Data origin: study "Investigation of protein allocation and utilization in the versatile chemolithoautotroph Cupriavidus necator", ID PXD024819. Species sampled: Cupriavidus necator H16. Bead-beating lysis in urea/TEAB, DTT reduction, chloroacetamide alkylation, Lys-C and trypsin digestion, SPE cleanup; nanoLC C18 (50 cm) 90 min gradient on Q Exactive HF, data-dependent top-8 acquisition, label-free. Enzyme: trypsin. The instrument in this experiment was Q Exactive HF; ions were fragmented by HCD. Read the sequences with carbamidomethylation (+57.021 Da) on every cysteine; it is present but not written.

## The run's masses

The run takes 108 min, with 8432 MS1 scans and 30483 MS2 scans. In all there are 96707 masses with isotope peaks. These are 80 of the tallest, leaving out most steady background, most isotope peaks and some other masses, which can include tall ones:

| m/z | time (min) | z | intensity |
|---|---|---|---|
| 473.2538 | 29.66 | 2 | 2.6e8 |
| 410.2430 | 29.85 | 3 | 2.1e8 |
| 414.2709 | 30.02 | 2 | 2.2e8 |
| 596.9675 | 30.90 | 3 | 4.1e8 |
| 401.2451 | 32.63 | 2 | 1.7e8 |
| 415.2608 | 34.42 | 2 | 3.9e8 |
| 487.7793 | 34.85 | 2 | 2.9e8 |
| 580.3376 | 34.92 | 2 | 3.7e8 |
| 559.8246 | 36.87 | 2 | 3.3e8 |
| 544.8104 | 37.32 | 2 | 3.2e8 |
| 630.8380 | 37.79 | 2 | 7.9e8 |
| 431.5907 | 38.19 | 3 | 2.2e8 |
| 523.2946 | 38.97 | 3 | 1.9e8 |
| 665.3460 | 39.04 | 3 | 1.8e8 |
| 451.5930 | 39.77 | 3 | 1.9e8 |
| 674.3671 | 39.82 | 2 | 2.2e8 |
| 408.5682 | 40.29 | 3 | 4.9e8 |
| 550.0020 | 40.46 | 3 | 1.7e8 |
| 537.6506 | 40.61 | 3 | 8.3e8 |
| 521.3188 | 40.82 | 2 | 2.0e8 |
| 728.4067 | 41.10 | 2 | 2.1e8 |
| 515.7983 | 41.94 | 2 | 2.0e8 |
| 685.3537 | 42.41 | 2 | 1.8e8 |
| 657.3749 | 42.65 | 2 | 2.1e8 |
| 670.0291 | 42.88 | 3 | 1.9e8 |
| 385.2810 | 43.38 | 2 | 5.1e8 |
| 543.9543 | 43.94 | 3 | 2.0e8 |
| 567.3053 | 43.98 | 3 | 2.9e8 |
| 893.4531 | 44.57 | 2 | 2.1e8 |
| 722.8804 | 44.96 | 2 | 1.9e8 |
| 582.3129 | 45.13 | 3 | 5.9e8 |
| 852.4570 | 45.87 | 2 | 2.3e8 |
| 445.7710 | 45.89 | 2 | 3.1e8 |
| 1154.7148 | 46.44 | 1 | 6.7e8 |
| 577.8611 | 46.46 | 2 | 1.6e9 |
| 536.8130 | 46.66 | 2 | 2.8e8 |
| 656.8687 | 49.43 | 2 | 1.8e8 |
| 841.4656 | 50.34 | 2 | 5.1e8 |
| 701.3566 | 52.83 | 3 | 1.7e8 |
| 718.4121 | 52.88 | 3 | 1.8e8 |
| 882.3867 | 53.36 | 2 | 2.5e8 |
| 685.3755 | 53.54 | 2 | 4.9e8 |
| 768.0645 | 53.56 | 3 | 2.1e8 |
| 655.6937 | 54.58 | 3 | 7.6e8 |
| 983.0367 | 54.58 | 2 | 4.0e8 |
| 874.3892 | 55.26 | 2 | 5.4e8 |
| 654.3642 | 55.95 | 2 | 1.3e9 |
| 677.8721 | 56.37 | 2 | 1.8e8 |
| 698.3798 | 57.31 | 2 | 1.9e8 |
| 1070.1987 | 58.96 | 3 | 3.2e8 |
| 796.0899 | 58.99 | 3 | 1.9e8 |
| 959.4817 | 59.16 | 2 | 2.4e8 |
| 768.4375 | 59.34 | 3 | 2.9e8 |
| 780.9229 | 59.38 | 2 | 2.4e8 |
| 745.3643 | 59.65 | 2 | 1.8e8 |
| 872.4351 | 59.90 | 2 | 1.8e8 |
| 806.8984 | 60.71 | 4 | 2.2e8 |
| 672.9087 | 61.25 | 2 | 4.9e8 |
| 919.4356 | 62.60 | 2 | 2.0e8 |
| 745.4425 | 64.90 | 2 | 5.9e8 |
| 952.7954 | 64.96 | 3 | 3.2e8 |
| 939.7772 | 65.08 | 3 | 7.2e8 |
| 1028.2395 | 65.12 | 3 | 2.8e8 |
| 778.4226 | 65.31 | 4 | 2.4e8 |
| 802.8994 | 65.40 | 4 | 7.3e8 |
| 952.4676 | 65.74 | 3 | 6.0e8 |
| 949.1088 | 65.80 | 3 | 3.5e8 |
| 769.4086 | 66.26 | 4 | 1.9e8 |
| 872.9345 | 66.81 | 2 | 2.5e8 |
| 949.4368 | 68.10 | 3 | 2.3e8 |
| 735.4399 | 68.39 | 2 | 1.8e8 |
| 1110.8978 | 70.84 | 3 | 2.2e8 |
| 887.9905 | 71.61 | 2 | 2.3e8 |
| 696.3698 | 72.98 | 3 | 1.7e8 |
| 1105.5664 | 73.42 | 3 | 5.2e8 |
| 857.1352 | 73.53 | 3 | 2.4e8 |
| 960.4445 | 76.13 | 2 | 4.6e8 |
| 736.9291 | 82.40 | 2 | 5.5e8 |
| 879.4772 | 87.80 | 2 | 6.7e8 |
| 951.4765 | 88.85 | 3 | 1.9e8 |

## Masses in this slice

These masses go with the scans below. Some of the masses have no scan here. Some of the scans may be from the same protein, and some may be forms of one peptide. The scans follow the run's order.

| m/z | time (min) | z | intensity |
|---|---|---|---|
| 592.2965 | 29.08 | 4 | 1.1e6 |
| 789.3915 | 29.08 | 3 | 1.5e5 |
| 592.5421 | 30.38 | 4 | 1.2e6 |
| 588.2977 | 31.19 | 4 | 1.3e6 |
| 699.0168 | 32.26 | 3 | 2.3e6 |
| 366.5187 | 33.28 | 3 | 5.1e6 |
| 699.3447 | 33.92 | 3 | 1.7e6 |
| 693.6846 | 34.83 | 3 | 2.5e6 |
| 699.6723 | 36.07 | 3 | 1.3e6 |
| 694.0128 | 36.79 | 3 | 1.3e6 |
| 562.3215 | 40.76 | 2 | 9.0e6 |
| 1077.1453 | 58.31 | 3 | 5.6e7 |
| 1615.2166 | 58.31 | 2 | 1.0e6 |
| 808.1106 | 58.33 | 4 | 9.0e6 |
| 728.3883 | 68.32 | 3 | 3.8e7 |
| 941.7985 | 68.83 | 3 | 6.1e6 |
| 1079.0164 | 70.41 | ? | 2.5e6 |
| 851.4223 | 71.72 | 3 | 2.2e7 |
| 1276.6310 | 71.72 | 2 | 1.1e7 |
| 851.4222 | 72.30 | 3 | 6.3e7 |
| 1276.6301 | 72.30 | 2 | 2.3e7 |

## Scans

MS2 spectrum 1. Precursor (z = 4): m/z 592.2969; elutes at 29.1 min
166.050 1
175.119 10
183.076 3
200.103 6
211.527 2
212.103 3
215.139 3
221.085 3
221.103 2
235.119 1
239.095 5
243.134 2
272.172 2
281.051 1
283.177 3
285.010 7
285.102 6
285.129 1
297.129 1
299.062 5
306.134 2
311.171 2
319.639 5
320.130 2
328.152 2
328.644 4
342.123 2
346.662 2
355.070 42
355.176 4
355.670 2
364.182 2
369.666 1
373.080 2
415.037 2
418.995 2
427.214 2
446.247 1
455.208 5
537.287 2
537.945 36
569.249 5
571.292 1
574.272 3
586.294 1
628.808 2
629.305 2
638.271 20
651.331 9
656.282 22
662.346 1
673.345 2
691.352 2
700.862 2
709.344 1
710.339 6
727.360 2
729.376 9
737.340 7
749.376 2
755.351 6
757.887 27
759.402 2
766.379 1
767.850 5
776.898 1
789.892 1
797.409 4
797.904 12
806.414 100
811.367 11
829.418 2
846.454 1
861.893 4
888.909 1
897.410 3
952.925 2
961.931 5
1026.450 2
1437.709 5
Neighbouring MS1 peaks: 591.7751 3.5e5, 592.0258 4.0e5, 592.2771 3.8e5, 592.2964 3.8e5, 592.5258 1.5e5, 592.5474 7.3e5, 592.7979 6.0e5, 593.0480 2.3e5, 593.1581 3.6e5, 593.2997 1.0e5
Potential peptides:
- M[+15.9949]HGINSVPGGVNNNLSIAERDR (almost certain)
Annotation: y1 (175.119); PGG internal (212.103); b2-CH4SO (221.103); b2 (285.102); b5^2+ (285.129); VPGG internal (311.171); b6-H2O^2+ (319.639); b6-NH3^2+ (320.130); b6^2+ (328.644); b3 (342.123); b7-NH3^2+ (369.666); a4 (427.214); y3 (446.247); b4 (455.208); y9^2+ (537.287); y15^3+ (537.945); b5 (569.249); y5-NH3 (629.305); b6-H2O (638.271); y11^2+ (651.331); b6 (656.282); b7-CH4SO (691.352); y12^2+ (700.862); a7 (727.360); y13^2+ (729.376); b7-H2O (737.340); y14-NH3^2+ (749.376); b7 (755.351); y14^2+ (757.887); y15-H2O^2+ (797.409); y15-NH3^2+ (797.904); y15^2+ (806.414); y7-NH3 (829.418)

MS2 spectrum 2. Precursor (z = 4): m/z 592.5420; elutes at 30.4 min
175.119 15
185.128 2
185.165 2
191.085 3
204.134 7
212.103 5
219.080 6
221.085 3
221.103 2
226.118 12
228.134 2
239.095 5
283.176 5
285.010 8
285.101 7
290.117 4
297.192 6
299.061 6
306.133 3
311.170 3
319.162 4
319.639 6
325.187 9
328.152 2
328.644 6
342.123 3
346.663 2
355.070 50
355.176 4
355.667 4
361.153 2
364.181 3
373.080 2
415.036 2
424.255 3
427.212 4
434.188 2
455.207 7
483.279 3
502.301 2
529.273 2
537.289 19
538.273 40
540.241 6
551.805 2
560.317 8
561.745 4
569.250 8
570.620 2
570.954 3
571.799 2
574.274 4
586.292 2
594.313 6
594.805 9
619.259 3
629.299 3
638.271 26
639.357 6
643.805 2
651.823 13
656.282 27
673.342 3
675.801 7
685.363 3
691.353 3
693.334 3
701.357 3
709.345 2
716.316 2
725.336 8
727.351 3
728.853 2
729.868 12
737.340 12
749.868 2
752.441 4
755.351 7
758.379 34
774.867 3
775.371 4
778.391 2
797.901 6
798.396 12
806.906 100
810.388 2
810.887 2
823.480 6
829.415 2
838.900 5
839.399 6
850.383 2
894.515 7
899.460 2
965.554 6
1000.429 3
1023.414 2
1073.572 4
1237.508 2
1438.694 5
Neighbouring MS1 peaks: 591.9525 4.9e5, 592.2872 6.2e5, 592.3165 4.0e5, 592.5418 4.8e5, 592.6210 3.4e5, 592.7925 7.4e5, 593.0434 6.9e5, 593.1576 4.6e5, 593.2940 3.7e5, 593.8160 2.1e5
Against scan 1, the neutral mass is about 0.98 Da heavier. Recurring here: scan 1's b3, b4, b5, b6, b6^2+, b7, y1 and y9^2+. Shifted by that mass, divided by the ion's charge: that scan's y11^2+ to 651.823, y12^2+ to 701.357, y13^2+ to 729.868, y14^2+ to 758.379, y15^2+ to 806.906.
Potential peptides:
- M[+15.9949]HGINSVPGGVNN[+0.9840]NLSIAERDR (more likely than not)
- M[+15.9949]HGINSVPGGVN[+0.9840]NNLSIAERDR (less likely)
Same sequence; the site is what is uncertain.
Annotation (first sequence): y1 (175.119); IA internal (185.128); PGG internal (212.103); b2-CH4SO (221.103); IN internal (228.134); b2 (285.101); VPGG internal (311.170); b6-H2O^2+ (319.639); b6^2+ (328.644); b3 (342.123); a4 (427.212); b4 (455.207); y9^2+ (537.289); y15^3+ (538.273); PGGVNN[+0.9840] internal (540.241); b5 (569.250); y10-NH3^2+ (586.292); y10^2+ (594.805); y5-NH3 (629.299); b6-H2O (638.271); y11^2+ (651.823); b6 (656.282); b7-CH4SO (691.353); b20^3+ (693.334); y12^2+ (701.357); a7 (727.351); y13^2+ (729.868); b7-H2O (737.340); y14-NH3^2+ (749.868); b7 (755.351); y14^2+ (758.379); y15-H2O^2+ (797.901); y15-NH3^2+ (798.396); y15^2+ (806.906); y7-NH3 (829.415); y9 (1073.572)

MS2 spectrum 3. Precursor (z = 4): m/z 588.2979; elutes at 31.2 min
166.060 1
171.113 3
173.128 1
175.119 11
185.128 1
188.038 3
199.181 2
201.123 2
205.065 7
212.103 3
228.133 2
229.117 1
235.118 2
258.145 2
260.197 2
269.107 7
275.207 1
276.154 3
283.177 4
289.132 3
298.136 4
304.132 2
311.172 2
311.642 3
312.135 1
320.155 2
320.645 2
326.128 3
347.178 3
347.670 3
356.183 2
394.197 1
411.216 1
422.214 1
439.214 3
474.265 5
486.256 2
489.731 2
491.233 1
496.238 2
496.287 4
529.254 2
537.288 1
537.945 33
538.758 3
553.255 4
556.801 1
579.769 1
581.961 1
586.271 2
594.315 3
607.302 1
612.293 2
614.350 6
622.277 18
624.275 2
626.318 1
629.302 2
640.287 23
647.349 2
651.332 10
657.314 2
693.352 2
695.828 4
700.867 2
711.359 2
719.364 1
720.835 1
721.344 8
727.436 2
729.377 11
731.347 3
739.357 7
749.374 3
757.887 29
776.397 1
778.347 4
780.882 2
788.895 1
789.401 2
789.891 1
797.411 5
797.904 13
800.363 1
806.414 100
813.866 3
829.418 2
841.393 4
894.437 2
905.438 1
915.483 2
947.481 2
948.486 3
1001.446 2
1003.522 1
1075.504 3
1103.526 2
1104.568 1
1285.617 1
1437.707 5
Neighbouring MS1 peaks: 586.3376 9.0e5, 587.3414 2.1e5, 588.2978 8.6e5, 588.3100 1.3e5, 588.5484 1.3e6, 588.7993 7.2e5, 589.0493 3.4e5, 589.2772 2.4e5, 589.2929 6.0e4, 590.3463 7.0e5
Relative to scan 1, the neutral mass is about 16.00 Da lighter. The peaks in common include scan 1's y1, y9^2+, y11^2+, y12^2+, y13^2+, y14^2+, y15^2+ and y15^3+. Moved by the same mass: that scan's b2 to 269.107, b3 to 326.128, b4 to 439.214, b5 to 553.255, b6 to 640.287.
Potential peptides:
- MHGINSVPGGVNNNLSIAERDR (almost certain)
Annotation: GI internal (171.113); LS-CO internal (173.128); y1 (175.119); IA internal (185.128); LS internal (201.123); PGG internal (212.103); IN internal (228.133); b2 (269.107); a3 (298.136); VPGG internal (311.172); b6-H2O^2+ (311.642); b6-NH3^2+ (312.135); b6^2+ (320.645); b3 (326.128); a4 (411.216); HGIN internal (422.214); b4 (439.214); y9^2+ (537.288); y15^3+ (537.945); b5 (553.255); y10^2+ (594.315); a6 (612.293); b6-H2O (622.277); y5-NH3 (629.302); b6 (640.287); y11^2+ (651.332); y12^2+ (700.867); a7 (711.359); b7-H2O (721.344); y13^2+ (729.377); b7 (739.357); y14-NH3^2+ (749.374); y14^2+ (757.887); y15-H2O^2+ (797.411); y15-NH3^2+ (797.904); y15^2+ (806.414); y7-NH3 (829.418); y18-H2O^2+ (947.481)

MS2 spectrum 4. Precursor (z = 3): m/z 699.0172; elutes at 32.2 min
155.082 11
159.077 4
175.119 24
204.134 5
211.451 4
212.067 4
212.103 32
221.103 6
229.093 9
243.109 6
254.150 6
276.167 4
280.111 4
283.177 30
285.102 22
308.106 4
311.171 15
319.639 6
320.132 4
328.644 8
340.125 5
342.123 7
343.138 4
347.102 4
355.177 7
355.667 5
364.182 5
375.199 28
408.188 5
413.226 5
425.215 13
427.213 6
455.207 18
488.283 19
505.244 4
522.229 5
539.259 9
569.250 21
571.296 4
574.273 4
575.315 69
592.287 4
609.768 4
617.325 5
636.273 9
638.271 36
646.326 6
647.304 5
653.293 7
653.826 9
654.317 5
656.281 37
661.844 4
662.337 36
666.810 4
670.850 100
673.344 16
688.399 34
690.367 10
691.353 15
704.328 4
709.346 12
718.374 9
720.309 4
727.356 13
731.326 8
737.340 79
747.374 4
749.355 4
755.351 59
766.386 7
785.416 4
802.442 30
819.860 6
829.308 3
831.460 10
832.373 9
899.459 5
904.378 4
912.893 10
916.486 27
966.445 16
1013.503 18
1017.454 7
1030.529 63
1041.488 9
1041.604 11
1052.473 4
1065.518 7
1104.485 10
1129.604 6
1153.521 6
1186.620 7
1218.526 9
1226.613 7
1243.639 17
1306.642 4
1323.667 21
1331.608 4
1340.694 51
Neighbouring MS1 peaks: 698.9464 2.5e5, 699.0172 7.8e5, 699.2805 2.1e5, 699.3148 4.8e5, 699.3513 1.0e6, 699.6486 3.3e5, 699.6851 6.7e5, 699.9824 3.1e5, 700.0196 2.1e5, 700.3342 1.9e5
Compared with scan 1, this peptide measures about 271.13 Da lighter. Shared peaks include that scan's b2, b3, b4, b5, b6, b6^2+, b7 and y1. Moved by the same mass, divided by the ion's charge: that scan's y15^2+ to 670.850 (y13^2+ here).
Potential peptides:
- M[+15.9949]HGINSVPGGVNNNLSIAER (almost certain)
Annotation: PG internal (155.082); y1 (175.119); PGG internal (212.103); b2-CH4SO (221.103); NN internal (229.093); VPG internal (254.150); b2 (285.102); VPGG internal (311.171); b6-H2O^2+ (319.639); b6-NH3^2+ (320.132); b6^2+ (328.644); b3 (342.123); NNN internal (343.138); y3 (375.199); PGGVN internal (425.215); a4 (427.213); b4 (455.207); y4 (488.283); PGGVNN internal (539.259); b5 (569.250); y5 (575.315); b6-CH4SO (592.287); b6-H2O (638.271); b13^2+ (647.304); b6 (656.281); y13-H2O^2+ (661.844); y13-NH3^2+ (662.337); y13^2+ (670.850); y6 (688.399); b7-CH4SO (691.353); b14^2+ (704.328); a7 (727.356); b7-H2O (737.340); b7 (755.351); y7-NH3 (785.416); y7 (802.442); y8-NH3 (899.459); y8 (916.486); b10 (966.445); y9-NH3 (1013.503); y9 (1030.529); b11 (1065.518); y10 (1129.604); y11 (1186.620); y12-NH3 (1226.613); y12 (1243.639); y13-NH3 (1323.667); y13 (1340.694)

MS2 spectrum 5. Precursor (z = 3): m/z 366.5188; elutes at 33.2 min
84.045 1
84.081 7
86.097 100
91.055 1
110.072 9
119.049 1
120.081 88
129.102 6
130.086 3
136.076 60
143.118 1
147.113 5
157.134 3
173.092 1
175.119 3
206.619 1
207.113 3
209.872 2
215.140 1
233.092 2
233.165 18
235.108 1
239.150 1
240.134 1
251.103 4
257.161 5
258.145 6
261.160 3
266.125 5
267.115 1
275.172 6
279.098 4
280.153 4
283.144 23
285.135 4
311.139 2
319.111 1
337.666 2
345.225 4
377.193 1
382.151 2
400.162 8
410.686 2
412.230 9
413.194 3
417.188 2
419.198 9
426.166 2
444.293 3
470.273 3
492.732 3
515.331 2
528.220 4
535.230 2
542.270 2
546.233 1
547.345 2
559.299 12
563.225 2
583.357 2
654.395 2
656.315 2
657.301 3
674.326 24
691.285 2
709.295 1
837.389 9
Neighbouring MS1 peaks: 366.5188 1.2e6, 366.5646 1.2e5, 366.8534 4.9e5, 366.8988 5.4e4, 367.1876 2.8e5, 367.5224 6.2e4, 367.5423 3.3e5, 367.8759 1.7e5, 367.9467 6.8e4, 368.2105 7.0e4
Potential peptides:
- LFYDFHQK (almost certain)
Annotation: immonium Q-NH3 (84.045); immonium K-NH3 (84.081); immonium L/I (86.097); immonium H (110.072); immonium F (120.081); y1-H2O (129.102); y1-NH3 (130.086); immonium Y (136.076); y1 (147.113); y3^2+ (206.619); a2 (233.165); YD-CO internal (251.103); y2-H2O (257.161); y2-NH3 (258.145); b2 (261.160); HQ internal (266.125); y2 (275.172); YD internal (279.098); y4^2+ (280.153); FY-CO internal (283.144); FH internal (285.135); FY internal (311.139); y5^2+ (337.666); DFH internal (400.162); y6-NH3^2+ (410.686); y3 (412.230); FHQ internal (413.194); y6^2+ (419.198); FYD internal (426.166); y7^2+ (492.732); DFHQ internal (528.220); y4-NH3 (542.270); y4 (559.299); YDFH internal (563.225); y5-H2O (656.315); y5-NH3 (657.301); y5 (674.326); y6 (837.389)

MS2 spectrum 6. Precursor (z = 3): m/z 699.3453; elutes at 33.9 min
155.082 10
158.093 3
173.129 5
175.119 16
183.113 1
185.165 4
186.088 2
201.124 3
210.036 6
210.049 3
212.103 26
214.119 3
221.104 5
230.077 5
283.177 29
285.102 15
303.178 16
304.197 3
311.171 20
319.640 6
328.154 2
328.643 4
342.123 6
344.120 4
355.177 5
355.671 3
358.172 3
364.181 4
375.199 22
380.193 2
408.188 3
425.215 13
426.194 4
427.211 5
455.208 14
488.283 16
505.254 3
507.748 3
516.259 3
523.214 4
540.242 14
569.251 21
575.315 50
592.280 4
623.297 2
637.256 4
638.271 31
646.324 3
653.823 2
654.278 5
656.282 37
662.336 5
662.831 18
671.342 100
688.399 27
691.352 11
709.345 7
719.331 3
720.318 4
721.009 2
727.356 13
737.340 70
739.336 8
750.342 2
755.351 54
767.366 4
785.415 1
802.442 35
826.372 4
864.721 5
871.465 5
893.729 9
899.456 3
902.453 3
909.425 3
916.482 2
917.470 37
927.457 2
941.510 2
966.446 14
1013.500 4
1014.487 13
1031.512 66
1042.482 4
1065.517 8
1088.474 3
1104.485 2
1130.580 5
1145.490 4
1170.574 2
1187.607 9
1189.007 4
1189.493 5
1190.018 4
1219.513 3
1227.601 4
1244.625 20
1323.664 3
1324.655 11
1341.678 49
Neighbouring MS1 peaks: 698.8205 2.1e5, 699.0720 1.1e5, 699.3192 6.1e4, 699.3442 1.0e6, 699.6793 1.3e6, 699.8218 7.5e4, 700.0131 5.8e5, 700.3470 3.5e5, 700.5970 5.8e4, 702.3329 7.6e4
Compared with scan 4, this peptide measures about 0.98 Da heavier. Recurring here: scan 4's b10, b11, y1, y3, y4, y5, y6 and y7. Moved by the same mass: scan 4's y8 to 917.470, y9 to 1031.512, y10 to 1130.580, y11 to 1187.607, y12 to 1244.625.
Potential peptides:
- M[+15.9949]HGINSVPGGVNN[+0.9840]NLSIAER (highly likely)
- M[+15.9949]HGINSVPGGVN[+0.9840]NNLSIAER (less likely)
Same sequence; the site is what is uncertain.
Annotation (first sequence): PG internal (155.082); y1-NH3 (158.093); LS-CO internal (173.129); y1 (175.119); LS-H2O internal (183.113); LS internal (201.124); PGG internal (212.103); VN internal (214.119); b2-CH4SO (221.104); NN[+0.9840] internal (230.077); b2 (285.102); VPGG internal (311.171); b6-H2O^2+ (319.640); b6^2+ (328.643); b3 (342.123); NN[+0.9840]N internal (344.120); y3-NH3 (358.172); y3 (375.199); PGGVN internal (425.215); a4 (427.211); b4 (455.208); y4 (488.283); b5-CH4SO (505.254); y9-NH3^2+ (507.748); y9^2+ (516.259); PGGVNN[+0.9840] internal (540.242); b5 (569.251); y5 (575.315); b6-CH4SO (592.280); b6-H2O (638.271); b6 (656.282); y13-H2O^2+ (662.336); y13-NH3^2+ (662.831); y13^2+ (671.342); y6 (688.399); b7-CH4SO (691.352); a7 (727.356); b7-H2O (737.340); b7 (755.351); y7-NH3 (785.415); y7 (802.442); y8-H2O (899.456); b10-CH4SO (902.453); b9 (909.425); y8 (917.470); b10 (966.446); y9-H2O (1013.500); y9-NH3 (1014.487); y9 (1031.512); b11 (1065.517); y10 (1130.580); y11-NH3 (1170.574); y11 (1187.607); y12-NH3 (1227.601); y12 (1244.625); y13-H2O (1323.664); y13-NH3 (1324.655); y13 (1341.678)

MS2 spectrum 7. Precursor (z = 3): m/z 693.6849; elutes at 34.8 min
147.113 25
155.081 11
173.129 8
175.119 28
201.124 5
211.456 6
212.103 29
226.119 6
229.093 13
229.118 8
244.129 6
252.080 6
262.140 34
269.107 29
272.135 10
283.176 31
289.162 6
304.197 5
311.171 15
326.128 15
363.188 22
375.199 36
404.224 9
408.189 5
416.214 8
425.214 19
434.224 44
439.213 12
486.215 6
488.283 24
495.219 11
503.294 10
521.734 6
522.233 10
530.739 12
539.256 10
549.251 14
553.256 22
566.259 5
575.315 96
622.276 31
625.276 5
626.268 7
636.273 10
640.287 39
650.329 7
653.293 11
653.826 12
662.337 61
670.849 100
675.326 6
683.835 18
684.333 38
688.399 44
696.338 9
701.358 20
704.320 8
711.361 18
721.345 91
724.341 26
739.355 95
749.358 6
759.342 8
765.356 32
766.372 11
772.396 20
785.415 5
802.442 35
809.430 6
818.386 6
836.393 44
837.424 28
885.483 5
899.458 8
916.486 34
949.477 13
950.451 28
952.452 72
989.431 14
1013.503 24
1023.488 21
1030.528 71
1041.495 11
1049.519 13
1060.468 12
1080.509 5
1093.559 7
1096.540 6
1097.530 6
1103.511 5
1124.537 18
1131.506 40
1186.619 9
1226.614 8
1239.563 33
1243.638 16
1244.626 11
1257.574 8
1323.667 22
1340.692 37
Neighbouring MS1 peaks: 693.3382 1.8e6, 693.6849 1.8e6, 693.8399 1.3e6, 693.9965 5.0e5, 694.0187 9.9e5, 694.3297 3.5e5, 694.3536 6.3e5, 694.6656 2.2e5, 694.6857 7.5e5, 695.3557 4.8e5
Relative to scan 4, the neutral mass is about 16.00 Da lighter. Recurring here: scan 4's y6, y7, y8, y9, y11, y12, y13 and y13^2+. Moved by the same mass: scan 4's b2 to 269.107, b3 to 326.128, b4 to 439.213, b5 to 553.256, b6 to 640.287.
Potential peptides:
- MHGINSVPGGVNNNLSIAER (almost certain)
Annotation: PG internal (155.081); LS-CO internal (173.129); y1 (175.119); LS internal (201.124); PGG internal (212.103); NN internal (229.093); b2 (269.107); VPGG internal (311.171); b3 (326.128); y3 (375.199); PGGVN internal (425.214); b4 (439.213); y4 (488.283); PGGVNN internal (539.256); b5 (553.256); y5 (575.315); b6-H2O (622.276); b6 (640.287); y13-NH3^2+ (662.337); y13^2+ (670.849); y6 (688.399); a7 (711.361); b7-H2O (721.345); b7 (739.355); y7-NH3 (785.415); y7 (802.442); y8-NH3 (899.458); y8 (916.486); b10 (950.451); y9-NH3 (1013.503); y9 (1030.528); b11 (1049.519); y11 (1186.619); y12-NH3 (1226.614); y12 (1243.638); y13-NH3 (1323.667); y13 (1340.692)

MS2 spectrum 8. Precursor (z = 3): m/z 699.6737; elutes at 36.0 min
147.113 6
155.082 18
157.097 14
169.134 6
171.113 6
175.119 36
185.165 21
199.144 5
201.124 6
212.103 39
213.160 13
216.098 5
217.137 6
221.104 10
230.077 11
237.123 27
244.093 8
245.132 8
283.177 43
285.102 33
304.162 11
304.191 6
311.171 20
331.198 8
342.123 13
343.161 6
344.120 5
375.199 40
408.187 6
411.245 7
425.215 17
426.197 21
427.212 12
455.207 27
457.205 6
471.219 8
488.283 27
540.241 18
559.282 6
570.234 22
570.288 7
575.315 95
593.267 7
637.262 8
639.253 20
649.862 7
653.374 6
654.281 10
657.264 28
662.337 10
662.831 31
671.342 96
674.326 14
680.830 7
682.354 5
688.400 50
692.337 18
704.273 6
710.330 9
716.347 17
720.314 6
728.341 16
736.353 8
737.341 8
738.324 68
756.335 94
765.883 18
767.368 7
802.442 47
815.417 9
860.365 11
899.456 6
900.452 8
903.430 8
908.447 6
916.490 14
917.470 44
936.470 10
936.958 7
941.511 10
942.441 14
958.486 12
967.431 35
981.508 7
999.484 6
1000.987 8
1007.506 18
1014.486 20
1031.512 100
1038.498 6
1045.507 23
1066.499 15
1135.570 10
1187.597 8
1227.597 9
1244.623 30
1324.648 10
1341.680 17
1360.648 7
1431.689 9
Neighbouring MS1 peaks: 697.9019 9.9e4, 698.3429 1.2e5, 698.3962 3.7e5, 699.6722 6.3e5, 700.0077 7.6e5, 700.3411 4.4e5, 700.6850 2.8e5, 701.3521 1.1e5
Compared with scan 6, this peptide measures about 0.99 Da heavier. Recurring here: scan 6's y6, y7, y8, y9, y11, y12, y13 and y13^2+. Shifted by that mass: scan 6's b5 to 570.234, b6 to 657.264, b7 to 756.335, b10 to 967.431, b11 to 1066.499.
Potential peptides:
- M[+15.9949]HGIN[+0.9840]SVPGGVNN[+0.9840]NLSIAER (highly likely)
- M[+15.9949]HGIN[+0.9840]SVPGGVN[+0.9840]NNLSIAER (less likely)
Same sequence; the site is what is uncertain.
Annotation (first sequence): PG internal (155.082); GV internal (157.097); GI internal (171.113); y1 (175.119); LS internal (201.124); PGG internal (212.103); b2-CH4SO (221.104); NN[+0.9840] internal (230.077); b2 (285.102); y2 (304.162); VPGG internal (311.171); b3 (342.123); N[+0.9840]NL internal (343.161); NN[+0.9840]N internal (344.120); y3 (375.199); PGGVN internal (425.215); a4 (427.212); b4 (455.207); NN[+0.9840]NL internal (457.205); y4 (488.283); PGGVNN[+0.9840] internal (540.241); b5 (570.234); y5 (575.315); b6-CH4SO (593.267); b6-H2O (639.253); b6 (657.264); y13-H2O^2+ (662.337); y13-NH3^2+ (662.831); y13^2+ (671.342); y6 (688.400); b7-CH4SO (692.337); a7 (728.341); b7-H2O (738.324); b7 (756.335); y7 (802.442); y8-H2O (899.456); b10-CH4SO (903.430); y8 (917.470); b10 (967.431); y9-NH3 (1014.486); y9 (1031.512); a11 (1038.498); b11 (1066.499); y11 (1187.597); y12-NH3 (1227.597); y12 (1244.623); y13-NH3 (1324.648); y13 (1341.680)

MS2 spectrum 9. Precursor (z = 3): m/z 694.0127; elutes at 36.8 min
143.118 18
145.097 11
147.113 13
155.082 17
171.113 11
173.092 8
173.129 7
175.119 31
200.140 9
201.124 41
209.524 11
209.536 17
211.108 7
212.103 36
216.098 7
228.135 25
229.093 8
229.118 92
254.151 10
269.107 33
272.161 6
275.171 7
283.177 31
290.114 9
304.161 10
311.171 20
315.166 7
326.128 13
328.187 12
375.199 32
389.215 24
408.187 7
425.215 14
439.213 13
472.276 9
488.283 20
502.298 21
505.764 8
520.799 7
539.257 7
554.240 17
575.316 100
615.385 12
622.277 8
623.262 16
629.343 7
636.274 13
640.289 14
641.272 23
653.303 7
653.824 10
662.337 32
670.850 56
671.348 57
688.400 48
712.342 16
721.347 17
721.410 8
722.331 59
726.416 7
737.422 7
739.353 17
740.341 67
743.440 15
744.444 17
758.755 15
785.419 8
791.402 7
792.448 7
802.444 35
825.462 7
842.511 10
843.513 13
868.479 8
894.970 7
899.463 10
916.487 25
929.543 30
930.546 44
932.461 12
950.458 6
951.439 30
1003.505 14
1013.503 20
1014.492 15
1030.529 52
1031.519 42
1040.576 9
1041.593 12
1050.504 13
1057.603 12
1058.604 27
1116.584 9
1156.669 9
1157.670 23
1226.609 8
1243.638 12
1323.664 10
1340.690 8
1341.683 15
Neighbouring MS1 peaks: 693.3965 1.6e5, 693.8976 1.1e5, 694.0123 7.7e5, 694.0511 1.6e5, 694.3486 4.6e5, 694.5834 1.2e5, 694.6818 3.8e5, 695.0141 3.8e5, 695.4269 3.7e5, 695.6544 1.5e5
Relative to scan 7, the neutral mass is about 0.98 Da heavier. The peaks in common include that scan's y5, y6, y7, y8, y9, y12, y13 and y13^2+. Shifted by that mass: scan 7's b5 to 554.240, b6 to 641.272, b7 to 740.341, b10 to 951.439, b11 to 1050.504.
Potential peptides:
- MHGIN[+0.9840]SVPGGVNNNLSIAER (almost certain)
Annotation: GI-CO internal (143.118); PG internal (155.082); GI internal (171.113); LS-CO internal (173.129); y1 (175.119); NL-CO internal (200.140); LS internal (201.124); b4-H2O^2+ (211.108); PGG internal (212.103); NL internal (228.135); NN internal (229.093); IN[+0.9840] internal (229.118); VPG internal (254.151); b2 (269.107); SIA internal (272.161); y2 (304.161); VPGG internal (311.171); NLS internal (315.166); b3 (326.128); y3 (375.199); PGGVN internal (425.215); b4 (439.213); y4 (488.283); PGGVNN internal (539.257); b5 (554.240); y5 (575.316); b6-H2O (623.262); b6 (641.272); y13-NH3^2+ (662.337); y13^2+ (670.850); y13^2+ isotope (671.348); y6 (688.400); a7 (712.342); b7-H2O (722.331); b7 (740.341); y7-NH3 (785.419); y7 (802.444); y8-NH3 (899.463); y8 (916.487); b10 (951.439); y9-NH3 (1013.503); y9 (1030.529); b11 (1050.504); y12-NH3 (1226.609); y12 (1243.638); y13-NH3 (1323.664); y13 (1340.690)

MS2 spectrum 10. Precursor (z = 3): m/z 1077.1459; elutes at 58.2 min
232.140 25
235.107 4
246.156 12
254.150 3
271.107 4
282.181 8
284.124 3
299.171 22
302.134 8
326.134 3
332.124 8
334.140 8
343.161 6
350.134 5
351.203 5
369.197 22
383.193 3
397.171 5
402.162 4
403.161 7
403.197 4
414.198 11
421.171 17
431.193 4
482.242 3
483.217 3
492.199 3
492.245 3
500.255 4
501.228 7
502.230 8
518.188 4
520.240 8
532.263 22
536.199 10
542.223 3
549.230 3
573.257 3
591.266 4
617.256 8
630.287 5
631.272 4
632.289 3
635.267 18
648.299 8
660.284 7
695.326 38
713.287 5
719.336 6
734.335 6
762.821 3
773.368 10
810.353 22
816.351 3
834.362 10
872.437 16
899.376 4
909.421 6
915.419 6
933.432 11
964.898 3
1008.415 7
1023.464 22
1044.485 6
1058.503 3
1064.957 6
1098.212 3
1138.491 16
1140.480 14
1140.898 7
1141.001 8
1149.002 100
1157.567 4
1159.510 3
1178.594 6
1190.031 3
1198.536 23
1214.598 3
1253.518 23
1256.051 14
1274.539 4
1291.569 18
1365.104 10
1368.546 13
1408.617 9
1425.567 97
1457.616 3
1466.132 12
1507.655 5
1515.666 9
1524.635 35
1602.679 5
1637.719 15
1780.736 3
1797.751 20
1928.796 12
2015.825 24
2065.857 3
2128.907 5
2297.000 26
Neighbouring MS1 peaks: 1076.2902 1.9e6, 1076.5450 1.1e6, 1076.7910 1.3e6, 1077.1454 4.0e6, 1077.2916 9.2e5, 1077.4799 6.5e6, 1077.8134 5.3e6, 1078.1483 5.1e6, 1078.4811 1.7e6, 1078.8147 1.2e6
Potential peptides:
- AQVDSFADVPALSMCLVGDDDNVDYYHGR (almost certain)
Annotation: y2 (232.140); SF internal (235.107); PAL internal (282.181); VDS-H2O internal (284.124); b3 (299.171); VDS internal (302.134); DSF-H2O internal (332.124); FAD internal (334.140); QVD internal (343.161); DSF internal (350.134); y3 (369.197); ADVP internal (383.193); b4-NH3 (397.171); b4 (414.198); DSFA internal (421.171); b5-H2O (483.217); PALSM internal (500.255); b5 (501.228); y4 (532.263); b6-H2O (630.287); b6-NH3 (631.272); b6 (648.299); PALSMC internal (660.284); y5 (695.326); y12^2+ (713.287); b7 (719.336); y13^2+ (762.821); y6 (810.353); b8-H2O (816.351); b8 (834.362); y15^2+ (899.376); y7 (909.421); b9-H2O (915.419); b9 (933.432); y16^2+ (964.898); y17^2+ (1008.415); y8 (1023.464); y18^2+ (1064.957); y9 (1138.491); y20-NH3^2+ (1140.480); y20^2+ (1149.002); y21-NH3^2+ (1190.031); y21^2+ (1198.536); b12 (1214.598); y10 (1253.518); y22^2+ (1256.051); y23^2+ (1291.569); y24^2+ (1365.104); y11 (1368.546); y25^2+ (1408.617); y12 (1425.567); y26-NH3^2+ (1457.616); y26^2+ (1466.132); y27^2+ (1515.666); y13 (1524.635); y14 (1637.719); y15-NH3 (1780.736); y15 (1797.751); y16 (1928.796); y17 (2015.825); y18 (2128.907); y20 (2297.000)

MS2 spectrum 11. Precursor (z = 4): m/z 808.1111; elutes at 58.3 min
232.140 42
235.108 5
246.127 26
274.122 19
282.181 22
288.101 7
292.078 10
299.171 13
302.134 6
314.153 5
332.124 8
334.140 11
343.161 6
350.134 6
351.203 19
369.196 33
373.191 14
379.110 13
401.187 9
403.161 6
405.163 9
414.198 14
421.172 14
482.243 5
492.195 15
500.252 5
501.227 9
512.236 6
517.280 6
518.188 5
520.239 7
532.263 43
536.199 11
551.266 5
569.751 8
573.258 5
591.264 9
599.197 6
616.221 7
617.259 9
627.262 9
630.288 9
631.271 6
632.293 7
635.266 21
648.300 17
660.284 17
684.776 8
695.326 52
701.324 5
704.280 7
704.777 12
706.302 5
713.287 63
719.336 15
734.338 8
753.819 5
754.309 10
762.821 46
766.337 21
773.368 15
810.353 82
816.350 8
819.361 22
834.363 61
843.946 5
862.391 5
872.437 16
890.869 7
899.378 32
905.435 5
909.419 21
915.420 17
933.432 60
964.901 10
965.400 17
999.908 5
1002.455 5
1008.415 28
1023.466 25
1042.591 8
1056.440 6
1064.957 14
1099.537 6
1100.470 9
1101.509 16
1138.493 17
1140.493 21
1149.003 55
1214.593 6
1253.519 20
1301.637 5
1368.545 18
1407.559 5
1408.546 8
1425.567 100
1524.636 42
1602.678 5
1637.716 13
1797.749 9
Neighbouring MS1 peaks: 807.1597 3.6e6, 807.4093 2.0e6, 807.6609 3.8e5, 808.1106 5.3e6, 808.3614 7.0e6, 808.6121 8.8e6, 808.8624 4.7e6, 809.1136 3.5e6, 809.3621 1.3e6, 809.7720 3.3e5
Same neutral mass as scan 10, in a different charge state and at about the same time. Recurring here: that scan's y13^2+, y14, y15, y15^2+, y16^2+, y17^2+, y18^2+ and y20^2+.
Potential peptides:
- AQVDSFADVPALSMCLVGDDDNVDYYHGR (almost certain)
Annotation: y2 (232.140); SF internal (235.108); CL-CO internal (246.127); CL internal (274.122); PAL internal (282.181); MC internal (292.078); b3 (299.171); VDS internal (302.134); DSF-H2O internal (332.124); FAD internal (334.140); QVD internal (343.161); DSF internal (350.134); y3 (369.196); CLV internal (373.191); SMC internal (379.110); MCL internal (405.163); b4 (414.198); DSFA internal (421.172); LSMC internal (492.195); PALSM internal (500.252); b5 (501.227); y8^2+ (512.236); y4 (532.263); y9^2+ (569.751); y10^2+ (627.262); b6-H2O (630.288); b6-NH3 (631.271); b6 (648.300); PALSMC internal (660.284); y11^2+ (684.776); y5 (695.326); b7-H2O (701.324); y12-H2O^2+ (704.280); y12-NH3^2+ (704.777); y12^2+ (713.287); b7 (719.336); y13-H2O^2+ (753.819); y13-NH3^2+ (754.309); y13^2+ (762.821); y20^3+ (766.337); y6 (810.353); b8-H2O (816.350); y14^2+ (819.361); b8 (834.363); y15-NH3^2+ (890.869); y15^2+ (899.378); a9 (905.435); y7 (909.419); b9-H2O (915.420); b9 (933.432); y16^2+ (964.901); y16^2+ isotope (965.400); y17-NH3^2+ (999.908); y17^2+ (1008.415); y8 (1023.466); y18-NH3^2+ (1056.440); y18^2+ (1064.957); y19^2+ (1100.470); y9 (1138.493); y20-NH3^2+ (1140.493); y20^2+ (1149.003); y10 (1253.519); b13 (1301.637); y11 (1368.545); y12-H2O (1407.559); y12-NH3 (1408.546); y12 (1425.567); y13 (1524.636); y14 (1637.716); y15 (1797.749)

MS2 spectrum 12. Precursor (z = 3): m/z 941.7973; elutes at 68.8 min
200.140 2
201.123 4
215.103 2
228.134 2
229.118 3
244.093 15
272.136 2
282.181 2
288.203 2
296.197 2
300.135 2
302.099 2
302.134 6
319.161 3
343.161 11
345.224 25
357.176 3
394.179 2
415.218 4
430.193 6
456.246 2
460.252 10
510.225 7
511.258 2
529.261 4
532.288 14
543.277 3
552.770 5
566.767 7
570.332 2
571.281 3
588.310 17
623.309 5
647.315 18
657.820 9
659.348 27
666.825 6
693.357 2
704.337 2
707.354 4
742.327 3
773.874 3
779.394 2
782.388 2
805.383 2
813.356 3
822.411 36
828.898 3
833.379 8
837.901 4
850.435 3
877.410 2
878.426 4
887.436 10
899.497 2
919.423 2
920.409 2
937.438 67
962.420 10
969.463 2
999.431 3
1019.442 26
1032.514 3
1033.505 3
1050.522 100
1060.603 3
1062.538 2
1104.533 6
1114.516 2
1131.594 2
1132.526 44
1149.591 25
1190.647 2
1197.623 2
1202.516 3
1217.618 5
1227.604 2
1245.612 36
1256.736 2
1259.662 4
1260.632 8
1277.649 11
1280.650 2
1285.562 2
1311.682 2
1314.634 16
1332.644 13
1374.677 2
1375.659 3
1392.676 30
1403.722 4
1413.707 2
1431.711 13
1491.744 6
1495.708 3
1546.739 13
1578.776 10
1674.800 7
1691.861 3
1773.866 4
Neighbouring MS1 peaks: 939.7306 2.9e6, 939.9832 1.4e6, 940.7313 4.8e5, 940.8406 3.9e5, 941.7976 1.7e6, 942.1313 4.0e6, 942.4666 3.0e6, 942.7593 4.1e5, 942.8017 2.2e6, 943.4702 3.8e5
Potential peptides:
- DRFLN[+0.9840]GEEGLLSVDQVIDYAQDGLR (almost certain)
Annotation: QV-CO internal (200.140); LS internal (201.123); VD internal (215.103); QV internal (228.134); LN[+0.9840] internal (229.118); DQ internal (244.093); b2 (272.136); y2 (288.203); N[+0.9840]GE internal (302.099); SVD internal (302.134); VDQ internal (343.161); y3 (345.224); LSVD internal (415.218); SVDQ internal (430.193); DQVI internal (456.246); y4 (460.252); b9^2+ (510.225); b4 (532.288); b10^2+ (566.767); y5-NH3 (571.281); y5 (588.310); b11^2+ (623.309); b5 (647.315); b12-H2O^2+ (657.820); y6 (659.348); b12^2+ (666.825); b6 (704.337); b13-H2O^2+ (707.354); b14^2+ (773.874); y7-NH3 (805.383); y7 (822.411); b15-H2O^2+ (828.898); b7 (833.379); b15^2+ (837.901); b16-H2O^2+ (878.426); b16^2+ (887.436); y8-H2O (919.423); y8-NH3 (920.409); y8 (937.438); b8 (962.420); b9 (1019.442); y9-H2O (1032.514); y9 (1050.522); a10 (1104.533); b10-H2O (1114.516); b10 (1132.526); y10 (1149.591); a11 (1217.618); b11-H2O (1227.604); b11 (1245.612); y11-NH3 (1260.632); y11 (1277.649); b12-H2O (1314.634); b12 (1332.644); y12-H2O (1374.677); y12-NH3 (1375.659); y12 (1392.676); a13 (1403.722); b13-H2O (1413.707); b13 (1431.711); y13 (1491.744); b14 (1546.739); y14 (1578.776); b15 (1674.800); y15 (1691.861); b16 (1773.866)

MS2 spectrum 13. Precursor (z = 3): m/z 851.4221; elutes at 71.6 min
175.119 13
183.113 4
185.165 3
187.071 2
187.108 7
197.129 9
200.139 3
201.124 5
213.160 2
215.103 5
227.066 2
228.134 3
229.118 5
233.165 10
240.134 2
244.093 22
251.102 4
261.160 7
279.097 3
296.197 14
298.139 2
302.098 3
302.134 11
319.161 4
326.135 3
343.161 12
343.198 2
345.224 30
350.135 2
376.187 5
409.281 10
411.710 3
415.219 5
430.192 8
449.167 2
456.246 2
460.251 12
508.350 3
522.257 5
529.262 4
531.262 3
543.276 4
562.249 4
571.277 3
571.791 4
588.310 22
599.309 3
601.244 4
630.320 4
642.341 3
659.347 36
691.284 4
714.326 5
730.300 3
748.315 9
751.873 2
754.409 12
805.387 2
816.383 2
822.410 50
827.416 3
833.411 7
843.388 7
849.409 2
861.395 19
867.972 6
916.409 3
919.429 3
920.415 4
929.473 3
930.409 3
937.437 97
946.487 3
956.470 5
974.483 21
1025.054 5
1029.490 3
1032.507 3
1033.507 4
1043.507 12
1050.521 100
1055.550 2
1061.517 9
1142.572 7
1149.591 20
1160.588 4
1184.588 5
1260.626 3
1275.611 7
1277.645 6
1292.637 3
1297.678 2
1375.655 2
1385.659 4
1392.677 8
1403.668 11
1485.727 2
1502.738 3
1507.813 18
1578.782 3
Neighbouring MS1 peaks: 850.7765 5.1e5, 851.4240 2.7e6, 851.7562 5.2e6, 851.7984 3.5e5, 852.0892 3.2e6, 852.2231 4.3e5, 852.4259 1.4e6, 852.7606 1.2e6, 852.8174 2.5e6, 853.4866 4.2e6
Compared with scan 12, the neutral mass is about 271.13 Da lighter. Shared peaks include scan 12's y6, y7, y8, y9, y10, y11, y12 and y14. Moved by the same mass: that scan's b4 to 261.160 (b2 here), b5 to 376.187 (b3 here), b7 to 562.249 (b5 here), b9 to 748.315 (b7 here), b10 to 861.395 (b8 here).
Potential peptides:
- FLN[+0.9840]GEEGLLSVDQVIDYAQDGLR (almost certain)
Annotation: y1 (175.119); LS-H2O internal (183.113); VI-CO internal (185.165); GE internal (187.071); SV internal (187.108); QV-CO internal (200.139); LS internal (201.124); VI internal (213.160); VD internal (215.103); QV internal (228.134); LN[+0.9840] internal (229.118); a2 (233.165); DQ internal (244.093); DY-CO internal (251.102); b2 (261.160); DY internal (279.097); N[+0.9840]GE internal (302.098); SVD internal (302.134); VDQ internal (343.161); y3 (345.224); DYA internal (350.135); b3 (376.187); y7^2+ (411.710); LSVD internal (415.219); SVDQ internal (430.192); DQVI internal (456.246); y4 (460.251); b5 (562.249); y5 (588.310); y11-H2O^2+ (630.320); y6 (659.347); b7-H2O (730.300); b7 (748.315); y7-NH3 (805.387); y7 (822.410); b8-H2O (843.388); b8 (861.395); y8-H2O (919.429); y8-NH3 (920.415); y8 (937.437); a9 (946.487); b9-H2O (956.470); b9 (974.483); y9-H2O (1032.507); b10-H2O (1043.507); y9 (1050.521); b10 (1061.517); b11-H2O (1142.572); y10 (1149.591); b11 (1160.588); y11-NH3 (1260.626); b12 (1275.611); y11 (1277.645); y12-NH3 (1375.655); b13-H2O (1385.659); y12 (1392.677); b13 (1403.668); b14 (1502.738); y14 (1578.782)

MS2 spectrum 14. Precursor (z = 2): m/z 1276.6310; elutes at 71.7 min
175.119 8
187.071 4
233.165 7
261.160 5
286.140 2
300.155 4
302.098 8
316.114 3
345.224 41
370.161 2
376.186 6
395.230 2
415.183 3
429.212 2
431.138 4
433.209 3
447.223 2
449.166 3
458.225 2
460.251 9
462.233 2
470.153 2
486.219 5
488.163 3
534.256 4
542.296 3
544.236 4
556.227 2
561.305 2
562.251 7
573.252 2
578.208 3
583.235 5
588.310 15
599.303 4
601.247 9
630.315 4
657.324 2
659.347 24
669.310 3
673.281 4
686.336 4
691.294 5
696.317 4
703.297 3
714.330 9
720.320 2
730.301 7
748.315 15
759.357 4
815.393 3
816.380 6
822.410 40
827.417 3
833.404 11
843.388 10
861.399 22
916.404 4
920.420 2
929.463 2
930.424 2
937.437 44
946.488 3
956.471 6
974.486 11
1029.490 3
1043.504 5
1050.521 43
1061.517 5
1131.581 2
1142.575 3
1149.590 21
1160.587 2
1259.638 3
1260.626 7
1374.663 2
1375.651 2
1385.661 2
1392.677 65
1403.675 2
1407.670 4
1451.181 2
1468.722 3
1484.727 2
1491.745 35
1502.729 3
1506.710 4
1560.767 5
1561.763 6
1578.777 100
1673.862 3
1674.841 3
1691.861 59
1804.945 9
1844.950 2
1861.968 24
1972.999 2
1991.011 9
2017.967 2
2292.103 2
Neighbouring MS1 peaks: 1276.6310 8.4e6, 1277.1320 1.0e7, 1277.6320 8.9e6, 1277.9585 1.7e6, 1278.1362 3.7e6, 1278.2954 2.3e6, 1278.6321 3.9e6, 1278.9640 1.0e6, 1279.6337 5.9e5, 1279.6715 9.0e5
Same neutral mass as scan 13, at another charge and at about the same time. The peaks in common include scan 13's y5, y6, y7, y8, y9, y10, y12 and y14.
Potential peptides:
- FLN[+0.9840]GEEGLLSVDQVIDYAQDGLR (almost certain)
Annotation: y1 (175.119); GE internal (187.071); a2 (233.165); b2 (261.160); LN[+0.9840]G internal (286.140); EGL internal (300.155); N[+0.9840]GE internal (302.098); GEE internal (316.114); y3 (345.224); b3 (376.186); LN[+0.9840]GE internal (415.183); N[+0.9840]GEE internal (431.138); b4 (433.209); y4 (460.251); a5 (534.256); b5-H2O (544.236); b5 (562.251); y5 (588.310); y6 (659.347); b6-H2O (673.281); b6 (691.294); a7 (720.320); b7-H2O (730.301); b7 (748.315); y7 (822.410); a8 (833.404); b8-H2O (843.388); b8 (861.399); y8 (937.437); a9 (946.488); b9-H2O (956.471); b9 (974.486); b10-H2O (1043.504); y9 (1050.521); b10 (1061.517); y10-H2O (1131.581); b11-H2O (1142.575); y10 (1149.590); b11 (1160.587); y11-H2O (1259.638); y11-NH3 (1260.626); y12-H2O (1374.663); y12-NH3 (1375.651); b13-H2O (1385.661); y12 (1392.677); b13 (1403.675); b14-H2O (1484.727); y13 (1491.745); b14 (1502.729); y14-H2O (1560.767); y14-NH3 (1561.763); y14 (1578.777); y15-H2O (1673.862); y15-NH3 (1674.841); y15 (1691.861); y16 (1804.945); y17-NH3 (1844.950); y17 (1861.968); y18-H2O (1972.999); y18 (1991.011); y21 (2292.103)

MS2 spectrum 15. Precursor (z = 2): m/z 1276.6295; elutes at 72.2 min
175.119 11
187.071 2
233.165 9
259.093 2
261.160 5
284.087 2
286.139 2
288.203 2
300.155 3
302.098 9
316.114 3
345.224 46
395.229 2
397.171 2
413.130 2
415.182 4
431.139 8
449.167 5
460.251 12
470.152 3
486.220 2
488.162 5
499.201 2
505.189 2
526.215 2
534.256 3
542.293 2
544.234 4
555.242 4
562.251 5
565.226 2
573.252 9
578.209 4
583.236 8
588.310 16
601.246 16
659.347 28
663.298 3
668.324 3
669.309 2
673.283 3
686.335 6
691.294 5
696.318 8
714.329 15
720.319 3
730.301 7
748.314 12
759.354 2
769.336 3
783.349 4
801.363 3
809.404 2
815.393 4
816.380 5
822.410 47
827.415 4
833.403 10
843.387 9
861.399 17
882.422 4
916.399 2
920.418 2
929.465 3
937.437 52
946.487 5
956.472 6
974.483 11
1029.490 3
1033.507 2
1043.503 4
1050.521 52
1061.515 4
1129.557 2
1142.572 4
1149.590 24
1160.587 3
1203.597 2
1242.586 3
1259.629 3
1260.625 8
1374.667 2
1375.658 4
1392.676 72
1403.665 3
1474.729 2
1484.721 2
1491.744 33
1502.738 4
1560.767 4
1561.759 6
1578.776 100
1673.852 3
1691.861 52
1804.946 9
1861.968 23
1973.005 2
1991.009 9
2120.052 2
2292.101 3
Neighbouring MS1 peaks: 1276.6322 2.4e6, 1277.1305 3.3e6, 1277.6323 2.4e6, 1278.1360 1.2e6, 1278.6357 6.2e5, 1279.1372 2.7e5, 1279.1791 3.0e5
Same neutral mass as scan 13, at another charge. Shared peaks include scan 13's y5, y6, y7, y8, y9, y10, y12 and y14.
Potential peptides:
- FLN[+0.9840]GEEGLLSVDQVIDYAQDGLR (almost certain)
Annotation: y1 (175.119); GE internal (187.071); a2 (233.165); EE internal (259.093); b2 (261.160); N[+0.9840]GE-H2O internal (284.087); LN[+0.9840]G internal (286.139); y2 (288.203); EGL internal (300.155); N[+0.9840]GE internal (302.098); GEE internal (316.114); y3 (345.224); LN[+0.9840]GE internal (415.182); N[+0.9840]GEE internal (431.139); y4 (460.251); a5 (534.256); b5 (562.251); y5 (588.310); y6 (659.347); a6 (663.298); b6-H2O (673.283); b6 (691.294); a7 (720.319); b7-H2O (730.301); b7 (748.314); y7 (822.410); a8 (833.403); b8-H2O (843.387); b8 (861.399); y8-NH3 (920.418); y8 (937.437); a9 (946.487); b9-H2O (956.472); b9 (974.483); b10-H2O (1043.503); y9 (1050.521); b10 (1061.515); b11-H2O (1142.572); y10 (1149.590); b11 (1160.587); y11-H2O (1259.629); y11-NH3 (1260.625); y12-H2O (1374.667); y12-NH3 (1375.658); y12 (1392.676); b13 (1403.665); y13-NH3 (1474.729); b14-H2O (1484.721); y13 (1491.744); b14 (1502.738); y14-H2O (1560.767); y14-NH3 (1561.759); y14 (1578.776); y15-H2O (1673.852); y15 (1691.861); y16 (1804.946); y17 (1861.968); y18-H2O (1973.005); y18 (1991.009); y19 (2120.052); y21 (2292.101)

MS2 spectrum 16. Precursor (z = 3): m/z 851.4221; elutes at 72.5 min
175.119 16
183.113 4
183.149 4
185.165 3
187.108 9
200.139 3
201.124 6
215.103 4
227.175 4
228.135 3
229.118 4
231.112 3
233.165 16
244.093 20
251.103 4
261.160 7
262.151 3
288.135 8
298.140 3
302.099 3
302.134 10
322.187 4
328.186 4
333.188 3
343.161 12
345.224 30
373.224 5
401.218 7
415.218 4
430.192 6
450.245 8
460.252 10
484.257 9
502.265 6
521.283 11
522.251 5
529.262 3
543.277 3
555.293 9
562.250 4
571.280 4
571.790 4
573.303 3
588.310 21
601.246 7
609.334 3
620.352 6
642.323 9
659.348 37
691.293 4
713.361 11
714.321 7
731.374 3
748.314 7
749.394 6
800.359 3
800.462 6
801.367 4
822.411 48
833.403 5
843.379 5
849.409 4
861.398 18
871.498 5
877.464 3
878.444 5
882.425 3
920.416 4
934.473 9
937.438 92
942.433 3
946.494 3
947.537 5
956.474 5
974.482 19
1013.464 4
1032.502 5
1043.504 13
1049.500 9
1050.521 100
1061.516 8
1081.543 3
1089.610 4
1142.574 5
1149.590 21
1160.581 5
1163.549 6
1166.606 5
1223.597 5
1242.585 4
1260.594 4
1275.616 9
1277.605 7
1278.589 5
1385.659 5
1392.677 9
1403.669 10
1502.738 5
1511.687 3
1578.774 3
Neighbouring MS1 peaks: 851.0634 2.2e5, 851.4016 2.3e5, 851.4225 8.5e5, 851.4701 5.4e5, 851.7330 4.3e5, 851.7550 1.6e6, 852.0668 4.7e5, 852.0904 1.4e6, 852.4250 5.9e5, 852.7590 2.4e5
The same precursor as scan 13. The peaks in common include scan 13's y5, y6, y7, y8, y9, y10, y12 and y14.
Potential peptides:
- FLN[+0.9840]GEEGLLSVDQVIDYAQDGLR (highly likely)
Annotation: y1 (175.119); LS-H2O internal (183.113); SV internal (187.108); QV-CO internal (200.139); LS internal (201.124); VD internal (215.103); LL internal (227.175); QV internal (228.135); LN[+0.9840] internal (229.118); a2 (233.165); DQ internal (244.093); b2 (261.160); N[+0.9840]GE internal (302.099); SVD internal (302.134); VID internal (328.186); VDQ internal (343.161); y3 (345.224); LSVD internal (415.218); SVDQ internal (430.192); y4 (460.252); b5 (562.250); y5-NH3 (571.280); y5 (588.310); y6-NH3 (642.323); y6 (659.348); b6 (691.293); b7 (748.314); y7 (822.411); a8 (833.403); b8 (861.398); y8-NH3 (920.416); y8 (937.438); a9 (946.494); b9-H2O (956.474); b9 (974.482); y9-H2O (1032.502); b10-H2O (1043.504); y9 (1050.521); b10 (1061.516); b11-H2O (1142.574); y10 (1149.590); b11 (1160.581); b12 (1275.616); b13-H2O (1385.659); y12 (1392.677); b13 (1403.669); b14 (1502.738); y14 (1578.774)

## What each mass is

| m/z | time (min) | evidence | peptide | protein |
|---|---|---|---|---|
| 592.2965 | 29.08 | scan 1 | M[+15.9949]HGINSVPGGVNNNLSIAERDR | hoxH |
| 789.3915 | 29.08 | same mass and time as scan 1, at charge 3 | M[+15.9949]HGINSVPGGVNNNLSIAERDR | hoxH |
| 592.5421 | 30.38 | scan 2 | M[+15.9949]HGINSVPGGVNN[+0.9840]NLSIAERDR (site uncertain) | hoxH |
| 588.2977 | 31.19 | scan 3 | MHGINSVPGGVNNNLSIAERDR | hoxH |
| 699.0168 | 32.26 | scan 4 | M[+15.9949]HGINSVPGGVNNNLSIAER | hoxH |
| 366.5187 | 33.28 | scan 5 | LFYDFHQK | hoxH |
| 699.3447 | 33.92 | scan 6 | M[+15.9949]HGINSVPGGVNN[+0.9840]NLSIAER (site uncertain) | hoxH |
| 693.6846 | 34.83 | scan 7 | MHGINSVPGGVNNNLSIAER | hoxH |
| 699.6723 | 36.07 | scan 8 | M[+15.9949]HGIN[+0.9840]SVPGGVNN[+0.9840]NLSIAER (site uncertain) | hoxH |
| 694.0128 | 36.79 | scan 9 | MHGIN[+0.9840]SVPGGVNNNLSIAER | hoxH |
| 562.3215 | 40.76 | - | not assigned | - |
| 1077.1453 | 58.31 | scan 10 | AQVDSFADVPALSMCLVGDDDNVDYYHGR | hoxH |
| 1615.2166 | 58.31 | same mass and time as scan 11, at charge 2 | AQVDSFADVPALSMCLVGDDDNVDYYHGR | hoxH |
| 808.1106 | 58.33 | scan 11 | AQVDSFADVPALSMCLVGDDDNVDYYHGR | hoxH |
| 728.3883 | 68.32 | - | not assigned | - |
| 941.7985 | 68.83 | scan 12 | DRFLN[+0.9840]GEEGLLSVDQVIDYAQDGLR | hoxH |
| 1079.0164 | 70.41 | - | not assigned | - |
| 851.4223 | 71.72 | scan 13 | FLN[+0.9840]GEEGLLSVDQVIDYAQDGLR | hoxH |
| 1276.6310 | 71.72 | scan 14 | FLN[+0.9840]GEEGLLSVDQVIDYAQDGLR | hoxH |
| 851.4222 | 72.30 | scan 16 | FLN[+0.9840]GEEGLLSVDQVIDYAQDGLR | hoxH |
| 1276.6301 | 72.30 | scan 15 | FLN[+0.9840]GEEGLLSVDQVIDYAQDGLR | hoxH |

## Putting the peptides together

- Scans 1, 2, 3, 4, 5, 6, 7, 8, 9, 10, 11, 12, 13, 14, 15 and 16: 6 peptides of NAD-reducing hydrogenase HoxS subunit beta (hoxH, P22320). These scans cover residues 169-221 and 224-252 of its 488 residues.